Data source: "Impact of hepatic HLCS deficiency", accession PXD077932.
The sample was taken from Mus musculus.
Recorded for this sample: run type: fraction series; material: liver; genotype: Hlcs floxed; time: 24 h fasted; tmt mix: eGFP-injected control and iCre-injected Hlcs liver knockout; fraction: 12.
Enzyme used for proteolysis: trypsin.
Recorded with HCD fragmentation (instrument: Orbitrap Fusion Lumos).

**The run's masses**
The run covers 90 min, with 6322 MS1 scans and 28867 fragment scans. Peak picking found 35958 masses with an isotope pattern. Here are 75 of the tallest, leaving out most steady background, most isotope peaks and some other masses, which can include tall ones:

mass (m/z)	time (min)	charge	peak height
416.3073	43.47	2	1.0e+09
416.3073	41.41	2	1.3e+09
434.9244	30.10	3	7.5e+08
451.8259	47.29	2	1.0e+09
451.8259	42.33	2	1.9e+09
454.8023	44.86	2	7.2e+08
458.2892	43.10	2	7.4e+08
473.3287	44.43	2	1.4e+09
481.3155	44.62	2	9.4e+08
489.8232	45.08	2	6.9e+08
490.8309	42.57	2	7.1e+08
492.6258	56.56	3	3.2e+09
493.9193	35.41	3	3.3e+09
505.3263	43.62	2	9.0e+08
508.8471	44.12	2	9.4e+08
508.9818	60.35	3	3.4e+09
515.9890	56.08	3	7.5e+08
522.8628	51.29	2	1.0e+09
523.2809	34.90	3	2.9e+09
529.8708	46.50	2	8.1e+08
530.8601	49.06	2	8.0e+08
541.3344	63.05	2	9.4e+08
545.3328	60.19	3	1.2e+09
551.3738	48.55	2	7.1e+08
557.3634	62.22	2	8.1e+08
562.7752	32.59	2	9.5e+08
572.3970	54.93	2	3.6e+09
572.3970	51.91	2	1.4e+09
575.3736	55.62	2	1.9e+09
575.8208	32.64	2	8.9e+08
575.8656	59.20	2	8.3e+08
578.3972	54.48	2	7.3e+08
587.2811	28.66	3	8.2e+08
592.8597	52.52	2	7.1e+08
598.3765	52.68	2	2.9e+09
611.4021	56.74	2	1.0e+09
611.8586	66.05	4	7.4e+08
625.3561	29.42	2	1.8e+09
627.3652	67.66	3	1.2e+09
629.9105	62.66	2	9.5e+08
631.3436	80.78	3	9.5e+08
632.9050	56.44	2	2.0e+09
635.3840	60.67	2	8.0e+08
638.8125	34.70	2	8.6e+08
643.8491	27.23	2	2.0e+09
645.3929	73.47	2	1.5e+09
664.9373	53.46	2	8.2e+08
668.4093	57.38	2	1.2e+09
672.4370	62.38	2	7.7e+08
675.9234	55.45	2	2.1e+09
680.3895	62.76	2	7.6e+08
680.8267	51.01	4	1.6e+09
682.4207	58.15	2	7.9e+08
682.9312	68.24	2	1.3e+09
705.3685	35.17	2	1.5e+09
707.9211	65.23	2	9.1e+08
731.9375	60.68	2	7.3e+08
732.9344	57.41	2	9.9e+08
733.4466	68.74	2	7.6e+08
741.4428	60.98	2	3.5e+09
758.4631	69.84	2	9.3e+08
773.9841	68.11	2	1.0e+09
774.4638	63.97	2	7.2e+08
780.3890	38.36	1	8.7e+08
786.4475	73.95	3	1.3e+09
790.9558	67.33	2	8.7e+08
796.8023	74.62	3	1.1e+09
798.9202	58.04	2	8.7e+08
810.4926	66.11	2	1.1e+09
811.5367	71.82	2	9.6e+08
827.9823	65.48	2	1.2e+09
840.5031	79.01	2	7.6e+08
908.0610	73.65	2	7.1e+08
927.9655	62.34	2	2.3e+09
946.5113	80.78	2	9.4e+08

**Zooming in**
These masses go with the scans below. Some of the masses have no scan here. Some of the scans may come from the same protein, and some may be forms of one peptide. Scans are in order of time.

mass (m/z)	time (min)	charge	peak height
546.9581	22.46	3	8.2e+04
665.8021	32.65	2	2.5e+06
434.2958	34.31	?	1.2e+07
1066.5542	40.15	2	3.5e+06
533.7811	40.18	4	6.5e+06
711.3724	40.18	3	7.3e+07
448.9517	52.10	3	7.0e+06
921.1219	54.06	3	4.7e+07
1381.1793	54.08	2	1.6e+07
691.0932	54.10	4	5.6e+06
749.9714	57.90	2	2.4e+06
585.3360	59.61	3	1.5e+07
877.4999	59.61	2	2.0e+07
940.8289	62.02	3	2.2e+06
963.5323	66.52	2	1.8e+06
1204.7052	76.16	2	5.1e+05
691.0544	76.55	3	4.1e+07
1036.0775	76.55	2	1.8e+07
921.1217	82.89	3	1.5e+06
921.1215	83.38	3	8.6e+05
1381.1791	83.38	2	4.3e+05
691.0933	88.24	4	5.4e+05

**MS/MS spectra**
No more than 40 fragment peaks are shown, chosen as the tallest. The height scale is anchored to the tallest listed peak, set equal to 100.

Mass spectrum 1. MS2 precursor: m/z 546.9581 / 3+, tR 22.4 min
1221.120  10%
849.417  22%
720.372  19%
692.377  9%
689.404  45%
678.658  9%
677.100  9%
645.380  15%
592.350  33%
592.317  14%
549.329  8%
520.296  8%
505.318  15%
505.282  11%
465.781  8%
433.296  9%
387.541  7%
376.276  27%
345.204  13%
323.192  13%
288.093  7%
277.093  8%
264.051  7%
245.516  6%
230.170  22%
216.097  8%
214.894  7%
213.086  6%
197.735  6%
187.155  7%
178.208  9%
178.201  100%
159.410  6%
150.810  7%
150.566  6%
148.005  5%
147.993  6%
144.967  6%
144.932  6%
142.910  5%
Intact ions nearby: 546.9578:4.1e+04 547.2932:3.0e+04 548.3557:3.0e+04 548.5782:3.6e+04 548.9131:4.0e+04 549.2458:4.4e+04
Top candidate: [TMT6plex]-SSTSQETPSEK[TMT6plex], probability 99%
Protein: Protein FAM210A (Fam210a, Q8BGY7)
Fragment assignments:
230.170,tag ion
345.204,y4^2+
376.276,y1
505.282,b3
505.318,y2
592.317,b4
592.350,y3
689.404,y4
692.377,a5
720.372,b5
849.417,b6

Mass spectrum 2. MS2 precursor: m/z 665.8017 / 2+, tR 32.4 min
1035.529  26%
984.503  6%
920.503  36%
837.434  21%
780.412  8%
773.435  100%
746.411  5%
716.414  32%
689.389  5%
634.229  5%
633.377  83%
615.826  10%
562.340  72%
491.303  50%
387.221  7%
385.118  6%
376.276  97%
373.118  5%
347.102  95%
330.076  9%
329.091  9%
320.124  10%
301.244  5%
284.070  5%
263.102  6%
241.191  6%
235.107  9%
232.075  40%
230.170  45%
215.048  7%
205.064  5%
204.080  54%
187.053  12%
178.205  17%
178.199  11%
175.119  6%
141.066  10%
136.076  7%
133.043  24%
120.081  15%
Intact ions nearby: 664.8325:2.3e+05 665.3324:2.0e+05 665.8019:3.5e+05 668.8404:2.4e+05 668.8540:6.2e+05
Top candidate: C[Carbamidomethyl]ADFGM[Oxidation]AADK[TMT6plex], probability 99%
Protein: Propionyl-CoA carboxylase beta chain, mitochondrial (Pccb, Q99MN9)
Fragment assignments:
120.081,imm. F
133.043,a1
204.080,a2
205.064,GM[Oxidation] internal
230.170,tag ion
232.075,b2
235.107,DF-CO internal
263.102,DF internal
320.124,DFG internal
329.091,b3-H2O
347.102,b3
376.276,y1
491.303,y2
562.340,y3
633.377,y4
634.229,b6-CH4SO
716.414,y5-CH4SO
773.435,y6-CH4SO
780.412,y5
837.434,y6
920.503,y7-CH4SO
984.503,y7
1035.529,y8-CH4SO

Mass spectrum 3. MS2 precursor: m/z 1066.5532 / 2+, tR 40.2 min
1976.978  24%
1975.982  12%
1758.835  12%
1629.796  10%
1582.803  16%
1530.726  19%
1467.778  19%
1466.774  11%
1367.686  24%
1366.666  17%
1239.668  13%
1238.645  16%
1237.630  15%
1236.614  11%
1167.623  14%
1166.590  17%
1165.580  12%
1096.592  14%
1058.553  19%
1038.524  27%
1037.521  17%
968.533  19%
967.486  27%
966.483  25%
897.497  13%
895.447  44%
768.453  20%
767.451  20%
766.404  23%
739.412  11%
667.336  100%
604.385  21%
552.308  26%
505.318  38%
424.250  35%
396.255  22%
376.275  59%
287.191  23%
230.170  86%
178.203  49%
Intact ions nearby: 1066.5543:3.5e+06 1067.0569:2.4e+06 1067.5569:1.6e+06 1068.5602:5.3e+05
Top candidate: [TMT6plex]-GHQDVEAAQAEYVEK[TMT6plex], probability 99%
Protein: Propionyl-CoA carboxylase beta chain, mitochondrial (Pccb, Q99MN9)
Fragment assignments:
230.170,tag ion
287.191,b1
376.275,y1
396.255,a2
424.250,b2
505.318,y2
552.308,b3
604.385,y3
667.336,b4
766.404,b5
767.451,y4
895.447,b6
966.483,b7
967.486,b7 isotope
1037.521,b8
1165.580,b9
1166.590,b9 isotope
1236.614,b10

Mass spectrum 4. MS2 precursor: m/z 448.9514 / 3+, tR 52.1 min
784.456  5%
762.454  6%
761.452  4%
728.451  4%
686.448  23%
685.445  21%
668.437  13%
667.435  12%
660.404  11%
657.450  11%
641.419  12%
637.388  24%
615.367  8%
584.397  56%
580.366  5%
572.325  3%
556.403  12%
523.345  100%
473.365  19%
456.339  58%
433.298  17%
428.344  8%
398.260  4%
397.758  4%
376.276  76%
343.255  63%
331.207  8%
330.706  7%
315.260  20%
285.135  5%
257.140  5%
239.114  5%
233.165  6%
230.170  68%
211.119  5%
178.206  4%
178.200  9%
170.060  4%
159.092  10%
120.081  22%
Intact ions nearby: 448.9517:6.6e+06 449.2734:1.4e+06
Top candidate: [TMT6plex]-LLQTHFK[TMT6plex], probability 99%
Protein: SEC23-interacting protein (Sec23ip, Q6NZC7) (or a close relative)
Fragment assignments:
120.081,imm. F
211.119,TH-CO internal
230.170,tag ion
239.114,TH internal
257.140,HF-CO internal
285.135,HF internal
315.260,a1
330.706,y3^2+
343.255,b1
376.276,y1
428.344,a2
456.339,b2
523.345,y2
556.403,a3
584.397,b3
657.450,a4
660.404,y3
667.435,b4-H2O
685.445,b4
761.452,y4

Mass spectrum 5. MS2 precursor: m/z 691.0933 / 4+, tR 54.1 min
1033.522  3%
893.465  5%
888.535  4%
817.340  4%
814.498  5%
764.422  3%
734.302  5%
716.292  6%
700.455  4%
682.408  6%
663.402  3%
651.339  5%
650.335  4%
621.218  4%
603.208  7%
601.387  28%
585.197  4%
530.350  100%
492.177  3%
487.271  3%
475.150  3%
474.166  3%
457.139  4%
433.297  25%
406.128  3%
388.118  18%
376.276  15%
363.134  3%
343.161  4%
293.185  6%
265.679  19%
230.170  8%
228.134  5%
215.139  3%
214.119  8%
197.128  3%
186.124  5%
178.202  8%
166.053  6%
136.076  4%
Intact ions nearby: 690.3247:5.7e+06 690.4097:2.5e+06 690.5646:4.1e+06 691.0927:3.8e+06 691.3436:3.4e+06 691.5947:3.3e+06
Top candidate: EEM[Oxidation]SQLTGQNSGDVNVEINVAPGK[TMT6plex], probability 90%
Protein: Keratin, type I cytoskeletal 9 (KRT9, P35527, Homo sapiens) (or a close relative), a common contaminant
Fragment assignments:
186.124,VN-CO internal
197.128,LT-H2O internal
214.119,VN internal
215.139,LT internal
228.134,IN internal
230.170,tag ion
265.679,y3^2+
343.161,NVE internal
363.134,M[Oxidation]SQ internal
376.276,y1
388.118,b3-H2O
406.128,b3
433.297,y2
475.150,b4-H2O
492.177,EM[Oxidation]SQ internal
530.350,y3
601.387,y4
603.208,b5-H2O
621.218,b5
700.455,y5
716.292,b6-H2O
734.302,b6
814.498,y6
817.340,b7-H2O

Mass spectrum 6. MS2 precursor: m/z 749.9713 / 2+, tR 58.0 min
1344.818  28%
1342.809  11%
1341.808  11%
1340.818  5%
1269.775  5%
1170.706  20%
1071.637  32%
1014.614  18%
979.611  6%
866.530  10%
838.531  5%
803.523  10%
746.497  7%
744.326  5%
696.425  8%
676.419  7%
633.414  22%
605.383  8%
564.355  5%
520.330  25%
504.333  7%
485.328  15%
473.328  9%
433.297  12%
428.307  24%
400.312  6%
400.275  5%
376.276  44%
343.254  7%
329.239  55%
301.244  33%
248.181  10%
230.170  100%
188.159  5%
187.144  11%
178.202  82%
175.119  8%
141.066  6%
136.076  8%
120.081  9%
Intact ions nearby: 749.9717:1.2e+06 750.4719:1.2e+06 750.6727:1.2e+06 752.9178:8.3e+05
Top candidate: [TMT6plex]-VVGPNGLLSGK[TMT6plex], probability 99%
Protein: ATP-binding cassette sub-family C member 2 (Abcc2, Q8VI47)
Fragment assignments:
230.170,tag ion
301.244,a1
329.239,b1
376.276,y1
400.312,a2
428.307,b2
433.297,y2
485.328,b3
520.330,y3
633.414,y4
696.425,b5
746.497,y5
803.523,y6
838.531,a7
866.530,b7
979.611,b8
1014.614,y8
1071.637,y9
1170.706,y10

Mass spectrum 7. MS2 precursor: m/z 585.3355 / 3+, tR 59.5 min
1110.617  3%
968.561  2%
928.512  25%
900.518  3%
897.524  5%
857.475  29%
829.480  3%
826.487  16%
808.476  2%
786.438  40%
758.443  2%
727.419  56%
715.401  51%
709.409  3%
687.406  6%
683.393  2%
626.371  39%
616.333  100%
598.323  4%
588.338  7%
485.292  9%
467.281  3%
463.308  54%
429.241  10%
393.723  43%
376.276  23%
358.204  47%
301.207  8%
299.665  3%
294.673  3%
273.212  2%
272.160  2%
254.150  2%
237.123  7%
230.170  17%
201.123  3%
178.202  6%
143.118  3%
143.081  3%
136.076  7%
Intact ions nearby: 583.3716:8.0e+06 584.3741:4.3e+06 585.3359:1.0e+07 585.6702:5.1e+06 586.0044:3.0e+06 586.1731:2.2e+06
Top candidate: [TMT6plex]-APSMVAAAVTYSK[TMT6plex], probability 99%
Protein: ATP synthase F(0) complex subunit g, mitochondrial (Atp5mg, Q9CPQ8)
Fragment assignments:
136.076,imm. Y
143.081,AA internal
201.123,VT internal
230.170,tag ion
254.150,AVT-H2O internal
272.160,AVT internal
273.212,a1
301.207,b1
376.276,y1
463.308,y2
467.281,b3-H2O
485.292,b3
588.338,a4
598.323,b4-H2O
616.333,b4
626.371,y3
687.406,a5
709.409,y4-H2O
715.401,b5
727.419,y4
758.443,a6
786.438,b6
808.476,y5-H2O
826.487,y5
829.480,a7
857.475,b7
897.524,y6
900.518,a8
928.512,b8
968.561,y7
1110.617,b10-H2O

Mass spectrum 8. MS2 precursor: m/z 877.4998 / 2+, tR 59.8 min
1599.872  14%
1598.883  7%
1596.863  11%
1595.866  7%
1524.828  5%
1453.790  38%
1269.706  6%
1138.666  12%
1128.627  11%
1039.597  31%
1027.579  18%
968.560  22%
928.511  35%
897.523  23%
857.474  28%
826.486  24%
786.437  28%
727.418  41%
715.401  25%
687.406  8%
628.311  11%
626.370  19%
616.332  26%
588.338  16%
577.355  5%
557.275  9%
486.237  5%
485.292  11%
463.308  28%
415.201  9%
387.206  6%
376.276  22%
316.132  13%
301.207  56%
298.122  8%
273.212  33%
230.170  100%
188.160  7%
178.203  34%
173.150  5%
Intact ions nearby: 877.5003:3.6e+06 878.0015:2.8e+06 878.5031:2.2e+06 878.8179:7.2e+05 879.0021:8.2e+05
Same neutral mass as scan 7, in a different charge state and at about the same time. Recurring here: that scan's b8, y1, y2, y3, y4, y5, y6 and y7.
Top candidate: [TMT6plex]-APSMVAAAVTYSK[TMT6plex], probability 99%
Protein: ATP synthase F(0) complex subunit g, mitochondrial (Atp5mg, Q9CPQ8)
Fragment assignments:
230.170,tag ion
273.212,a1
298.122,PSM-H2O internal
301.207,b1
316.132,PSM internal
376.276,y1
415.201,PSMV internal
463.308,y2
485.292,b3
486.237,PSMVA internal
557.275,PSMVAA internal
588.338,a4
616.332,b4
626.370,y3
687.406,a5
715.401,b5
727.418,y4
786.437,b6
826.486,y5
857.474,b7
897.523,y6
928.511,b8
968.560,y7
1027.579,b9
1039.597,y8
1128.627,b10
1138.666,y9
1269.706,y10
1453.790,y12

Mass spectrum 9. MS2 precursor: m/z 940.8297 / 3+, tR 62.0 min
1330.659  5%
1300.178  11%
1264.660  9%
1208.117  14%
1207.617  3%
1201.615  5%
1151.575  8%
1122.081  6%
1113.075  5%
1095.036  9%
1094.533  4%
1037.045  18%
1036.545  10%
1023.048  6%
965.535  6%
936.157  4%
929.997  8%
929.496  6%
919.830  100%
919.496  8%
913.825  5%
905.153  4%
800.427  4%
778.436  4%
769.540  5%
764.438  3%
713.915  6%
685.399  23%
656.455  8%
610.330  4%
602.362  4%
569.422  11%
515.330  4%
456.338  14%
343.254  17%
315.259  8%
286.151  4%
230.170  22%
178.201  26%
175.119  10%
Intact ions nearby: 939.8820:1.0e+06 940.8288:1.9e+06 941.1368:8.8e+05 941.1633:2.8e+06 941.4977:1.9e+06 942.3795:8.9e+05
Top candidate: [TMT6plex]-LLISLSQGNRDESTNVDM[Oxidation]SLVQR, probability 99%
Protein: Annexin A11 (Anxa11, P97384)
Fragment assignments:
175.119,y1
230.170,tag ion
286.151,y2-NH3
315.259,a1
343.254,b1
456.338,b2
515.330,y4
569.422,b3
602.362,y5
656.455,b4
685.399,y6-CH4SO
713.915,b11^2+
769.540,b5
778.436,b12^2+
800.427,y7-CH4SO
919.496,prec-CH4SO^3+
929.496,b15^2+
929.997,b15^2+ isotope
1036.545,b17^2+
1037.045,b17^2+ isotope
1201.615,b20-NH3^2+
1330.659,y12-CH4SO

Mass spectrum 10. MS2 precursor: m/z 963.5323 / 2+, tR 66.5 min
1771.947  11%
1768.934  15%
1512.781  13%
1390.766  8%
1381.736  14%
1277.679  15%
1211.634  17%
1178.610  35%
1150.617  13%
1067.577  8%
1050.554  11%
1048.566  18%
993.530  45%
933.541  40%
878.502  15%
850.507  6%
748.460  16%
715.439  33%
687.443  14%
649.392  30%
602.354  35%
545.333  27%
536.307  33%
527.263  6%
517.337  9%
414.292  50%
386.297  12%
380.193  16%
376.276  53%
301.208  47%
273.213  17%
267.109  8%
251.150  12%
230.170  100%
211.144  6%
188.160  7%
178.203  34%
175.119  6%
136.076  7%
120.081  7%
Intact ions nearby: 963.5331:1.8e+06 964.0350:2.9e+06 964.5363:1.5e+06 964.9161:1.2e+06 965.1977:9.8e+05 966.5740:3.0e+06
Top candidate: [TMT6plex]-ALMGLYN[Deamidated]GQVLC[Carbamidomethyl]K[TMT6plex], probability 99%
Protein: Trifunctional enzyme subunit alpha, mitochondrial (Hadha, Q8BMS1)
Fragment assignments:
136.076,imm. Y
230.170,tag ion
273.213,a1
301.208,b1
376.276,y1
386.297,a2
414.292,b2
517.337,a3
536.307,y2
545.333,b3
602.354,b4
649.392,y3
687.443,a5
715.439,b5
748.460,y4
850.507,a6
878.502,b6
933.541,y6
993.530,b7
1048.566,y7
1050.554,b8
1150.617,a9
1178.610,b9
1211.634,y8
1277.679,b10
1381.736,y10
1390.766,b11
1512.781,y11

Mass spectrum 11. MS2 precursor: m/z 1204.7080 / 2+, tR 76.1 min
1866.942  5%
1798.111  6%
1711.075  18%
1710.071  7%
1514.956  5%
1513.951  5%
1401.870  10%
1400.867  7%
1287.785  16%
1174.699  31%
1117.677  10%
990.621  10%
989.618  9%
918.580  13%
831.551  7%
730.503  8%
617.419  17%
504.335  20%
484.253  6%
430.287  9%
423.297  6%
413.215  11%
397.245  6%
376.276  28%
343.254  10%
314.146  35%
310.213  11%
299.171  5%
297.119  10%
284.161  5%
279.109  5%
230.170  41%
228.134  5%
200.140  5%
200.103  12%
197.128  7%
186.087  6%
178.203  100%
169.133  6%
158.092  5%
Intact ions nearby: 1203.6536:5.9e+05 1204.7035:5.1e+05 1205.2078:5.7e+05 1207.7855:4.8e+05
Top candidate: NAQVAQSPVLLLGGAASTLLQK[TMT6plex], probability 99%
Protein: 2-hydroxyacyl-CoA lyase 2 (Ilvbl, Q8BU33)
Fragment assignments:
158.092,a2
169.133,PV-CO internal
186.087,b2
197.128,PV internal
200.103,AQ internal
200.140,QV-CO internal
228.134,QV internal
230.170,tag ion
284.161,SPV internal
297.119,b3-NH3
299.171,AQV internal
310.213,PVL internal
314.146,b3
376.276,y1
397.245,SPVL internal
413.215,b4
423.297,PVLL internal
484.253,b5
504.335,y2
617.419,y3
730.503,y4
831.551,y5
918.580,y6
989.618,y7
990.621,y7 isotope
1117.677,y9
1174.699,y10
1287.785,y11
1400.867,y12
1401.870,y12 isotope
1513.951,y13
1514.956,y13 isotope
1710.071,y15

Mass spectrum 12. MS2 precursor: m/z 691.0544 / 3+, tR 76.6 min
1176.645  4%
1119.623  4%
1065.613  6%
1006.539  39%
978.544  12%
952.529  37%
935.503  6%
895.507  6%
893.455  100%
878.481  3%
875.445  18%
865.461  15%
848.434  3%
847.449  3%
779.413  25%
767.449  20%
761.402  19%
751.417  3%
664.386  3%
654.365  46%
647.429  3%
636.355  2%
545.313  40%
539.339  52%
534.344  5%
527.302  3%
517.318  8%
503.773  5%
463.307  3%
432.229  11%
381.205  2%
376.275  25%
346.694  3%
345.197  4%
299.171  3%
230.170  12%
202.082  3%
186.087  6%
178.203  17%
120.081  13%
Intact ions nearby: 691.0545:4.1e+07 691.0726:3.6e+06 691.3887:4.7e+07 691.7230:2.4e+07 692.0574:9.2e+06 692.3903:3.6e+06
Top candidate: [TMT6plex]-DSIFSNLIGQLDYK[TMT6plex], probability 99%
Protein: Trifunctional enzyme subunit alpha, mitochondrial (Hadha, Q8BMS1)
Fragment assignments:
120.081,imm. F
186.087,GQ internal
202.082,SN internal
230.170,tag ion
299.171,IGQ internal
345.197,b1
376.275,y1
432.229,b2
517.318,a3
527.302,b3-H2O
539.339,y2
545.313,b3
636.355,y3-H2O
654.365,y3
751.417,a5
761.402,b5-H2O
767.449,y4
779.413,b5
865.461,a6
875.445,b6-H2O
878.481,y5-NH3
893.455,b6
895.507,y5
935.503,y6-NH3
952.529,y6
978.544,a7
1006.539,b7
1065.613,y7
1119.623,b8
1176.645,b9

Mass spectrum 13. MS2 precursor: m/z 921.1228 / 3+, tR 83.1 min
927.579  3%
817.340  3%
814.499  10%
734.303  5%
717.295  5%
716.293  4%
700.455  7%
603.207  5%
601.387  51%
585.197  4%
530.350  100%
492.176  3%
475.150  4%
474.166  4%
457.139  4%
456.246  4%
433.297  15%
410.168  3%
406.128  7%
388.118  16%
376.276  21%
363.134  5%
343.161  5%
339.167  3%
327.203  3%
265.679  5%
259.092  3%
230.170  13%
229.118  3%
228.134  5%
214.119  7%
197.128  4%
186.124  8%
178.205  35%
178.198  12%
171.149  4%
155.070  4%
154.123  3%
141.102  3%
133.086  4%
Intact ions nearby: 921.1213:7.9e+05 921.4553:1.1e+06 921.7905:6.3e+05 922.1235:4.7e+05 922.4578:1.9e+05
The same neutral mass as scan 5, in a different charge state, but 29 min later. Shared peaks include that scan's b6, y1, y2, y3, y3^2+, y4, y5 and y6.
Top candidate: EEM[Oxidation]SQLTGQNSGDVNVEINVAPGK[TMT6plex], probability 90%
Protein: Keratin, type I cytoskeletal 9 (KRT9, P35527, Homo sapiens) (or a close relative), a common contaminant
Fragment assignments:
186.124,VN-CO internal
214.119,VN internal
228.134,IN internal
229.118,VE internal
230.170,tag ion
259.092,b2
265.679,y3^2+
327.203,INV internal
343.161,NVE internal
363.134,M[Oxidation]SQ internal
376.276,y1
388.118,b3-H2O
406.128,b3
433.297,y2
456.246,NVEI internal
475.150,b4-H2O
492.176,EM[Oxidation]SQ internal
530.350,y3
601.387,y4
603.207,b5-H2O
700.455,y5
716.293,b6-H2O
734.303,b6
814.499,y6
817.340,b7-H2O
927.579,y7

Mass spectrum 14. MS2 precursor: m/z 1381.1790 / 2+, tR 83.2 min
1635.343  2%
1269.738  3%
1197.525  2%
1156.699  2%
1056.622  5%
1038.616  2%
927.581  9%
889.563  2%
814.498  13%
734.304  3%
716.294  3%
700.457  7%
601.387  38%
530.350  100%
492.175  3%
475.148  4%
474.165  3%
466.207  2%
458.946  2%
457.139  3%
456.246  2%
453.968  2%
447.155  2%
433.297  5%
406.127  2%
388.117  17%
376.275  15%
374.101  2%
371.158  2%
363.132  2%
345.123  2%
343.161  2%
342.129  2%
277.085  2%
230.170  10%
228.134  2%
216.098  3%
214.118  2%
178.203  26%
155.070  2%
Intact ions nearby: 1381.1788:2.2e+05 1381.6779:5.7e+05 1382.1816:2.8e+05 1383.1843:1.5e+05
The same neutral mass as scan 5, at another charge, but 29 min later. Shared peaks include that scan's b3, b6, y1, y2, y3, y4, y5 and y6.
Top candidate: EEM[Oxidation]SQLTGQNSGDVNVEINVAPGK[TMT6plex], probability 90%
Protein: Keratin, type I cytoskeletal 9 (KRT9, P35527, Homo sapiens) (or a close relative), a common contaminant
Fragment assignments:
214.118,VN internal
216.098,SQ internal
228.134,IN internal
230.170,tag ion
277.085,EM[Oxidation] internal
342.129,b3-CH4SO
343.161,NVE internal
345.123,M[Oxidation]SQ-H2O internal
363.132,M[Oxidation]SQ internal
376.275,y1
388.117,b3-H2O
406.127,b3
433.297,y2
456.246,NVEI internal
475.148,b4-H2O
492.175,EM[Oxidation]SQ internal
530.350,y3
601.387,y4
700.457,y5
716.294,b6-H2O
734.304,b6
814.498,y6
927.581,y7
1038.616,y8-H2O
1056.622,y8
1269.738,y10

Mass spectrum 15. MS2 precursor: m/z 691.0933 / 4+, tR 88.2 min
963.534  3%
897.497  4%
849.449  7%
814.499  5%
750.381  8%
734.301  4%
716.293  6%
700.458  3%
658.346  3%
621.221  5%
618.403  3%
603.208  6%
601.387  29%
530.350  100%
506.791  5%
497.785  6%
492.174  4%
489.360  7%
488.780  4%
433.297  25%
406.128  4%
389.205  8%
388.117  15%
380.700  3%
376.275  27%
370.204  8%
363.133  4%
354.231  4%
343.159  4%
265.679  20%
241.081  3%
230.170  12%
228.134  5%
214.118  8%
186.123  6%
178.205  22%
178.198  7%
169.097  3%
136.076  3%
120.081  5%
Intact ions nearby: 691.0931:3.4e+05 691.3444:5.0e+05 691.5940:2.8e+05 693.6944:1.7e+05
The same precursor as scan 5, but 34 min later. Shared peaks include scan 5's b6, y1, y2, y3, y3^2+, y4, y5 and y6.
Top candidate: EEM[Oxidation]SQLTGQNSGDVNVEINVAPGK[TMT6plex], probability 90%
Protein: Keratin, type I cytoskeletal 9 (KRT9, P35527, Homo sapiens) (or a close relative), a common contaminant
Fragment assignments:
169.097,AP internal
186.123,VN-CO internal
214.118,VN internal
228.134,IN internal
230.170,tag ion
241.081,b2-H2O
265.679,y3^2+
343.159,NVE internal
363.133,M[Oxidation]SQ internal
376.275,y1
388.117,b3-H2O
406.128,b3
433.297,y2
492.174,EM[Oxidation]SQ internal
530.350,y3
601.387,y4
603.208,b5-H2O
621.221,b5
700.458,y5
716.293,b6-H2O
734.301,b6
814.499,y6

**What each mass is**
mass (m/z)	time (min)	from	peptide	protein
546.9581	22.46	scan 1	[TMT6plex]-SSTSQETPSEK[TMT6plex]	Fam210a
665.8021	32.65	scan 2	C[Carbamidomethyl]ADFGM[Oxidation]AADK[TMT6plex]	Pccb
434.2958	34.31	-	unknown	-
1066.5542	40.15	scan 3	[TMT6plex]-GHQDVEAAQAEYVEK[TMT6plex]	Pccb
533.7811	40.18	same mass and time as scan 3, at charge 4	[TMT6plex]-GHQDVEAAQAEYVEK[TMT6plex]	Pccb
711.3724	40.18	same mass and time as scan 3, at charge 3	[TMT6plex]-GHQDVEAAQAEYVEK[TMT6plex]	Pccb
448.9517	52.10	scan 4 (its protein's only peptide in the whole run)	[TMT6plex]-LLQTHFK[TMT6plex]	Sec23ip (or a close relative) (rests on one peptide)
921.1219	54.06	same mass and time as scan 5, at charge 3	EEM[Oxidation]SQLTGQNSGDVNVEINVAPGK[TMT6plex]	KRT9 of Homo sapiens (or a close relative), a contaminant
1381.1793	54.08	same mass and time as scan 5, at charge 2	EEM[Oxidation]SQLTGQNSGDVNVEINVAPGK[TMT6plex]	KRT9 of Homo sapiens (or a close relative), a contaminant
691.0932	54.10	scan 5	EEM[Oxidation]SQLTGQNSGDVNVEINVAPGK[TMT6plex]	KRT9 of Homo sapiens (or a close relative), a contaminant
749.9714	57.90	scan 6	[TMT6plex]-VVGPNGLLSGK[TMT6plex]	Abcc2
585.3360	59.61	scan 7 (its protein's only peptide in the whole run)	[TMT6plex]-APSMVAAAVTYSK[TMT6plex]	Atp5mg (rests on one peptide)
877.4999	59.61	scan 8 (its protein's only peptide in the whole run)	[TMT6plex]-APSMVAAAVTYSK[TMT6plex]	Atp5mg (rests on one peptide)
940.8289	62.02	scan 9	[TMT6plex]-LLISLSQGNRDESTNVDM[Oxidation]SLVQR	Anxa11
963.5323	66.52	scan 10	[TMT6plex]-ALMGLYN[Deamidated]GQVLC[Carbamidomethyl]K[TMT6plex]	Hadha
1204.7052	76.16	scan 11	NAQVAQSPVLLLGGAASTLLQK[TMT6plex]	Ilvbl
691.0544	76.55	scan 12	[TMT6plex]-DSIFSNLIGQLDYK[TMT6plex]	Hadha
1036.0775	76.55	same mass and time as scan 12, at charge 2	[TMT6plex]-DSIFSNLIGQLDYK[TMT6plex]	Hadha
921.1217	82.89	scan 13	EEM[Oxidation]SQLTGQNSGDVNVEINVAPGK[TMT6plex]	KRT9 of Homo sapiens (or a close relative), a contaminant
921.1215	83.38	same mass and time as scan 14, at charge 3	EEM[Oxidation]SQLTGQNSGDVNVEINVAPGK[TMT6plex]	KRT9 of Homo sapiens (or a close relative), a contaminant
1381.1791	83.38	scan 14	EEM[Oxidation]SQLTGQNSGDVNVEINVAPGK[TMT6plex]	KRT9 of Homo sapiens (or a close relative), a contaminant
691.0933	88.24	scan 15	EEM[Oxidation]SQLTGQNSGDVNVEINVAPGK[TMT6plex]	KRT9 of Homo sapiens (or a close relative), a contaminant

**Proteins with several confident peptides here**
- Scans 2 and 3: 2 peptides of Propionyl-CoA carboxylase beta chain, mitochondrial (Pccb, Q99MN9). These scans cover residues 92-101 and 477-491 of its 541 residues.
- Scans 10 and 12: 2 peptides of Trifunctional enzyme subunit alpha, mitochondrial (Hadha, Q8BMS1). These scans cover residues 338-350 and 423-436 of its 763 residues.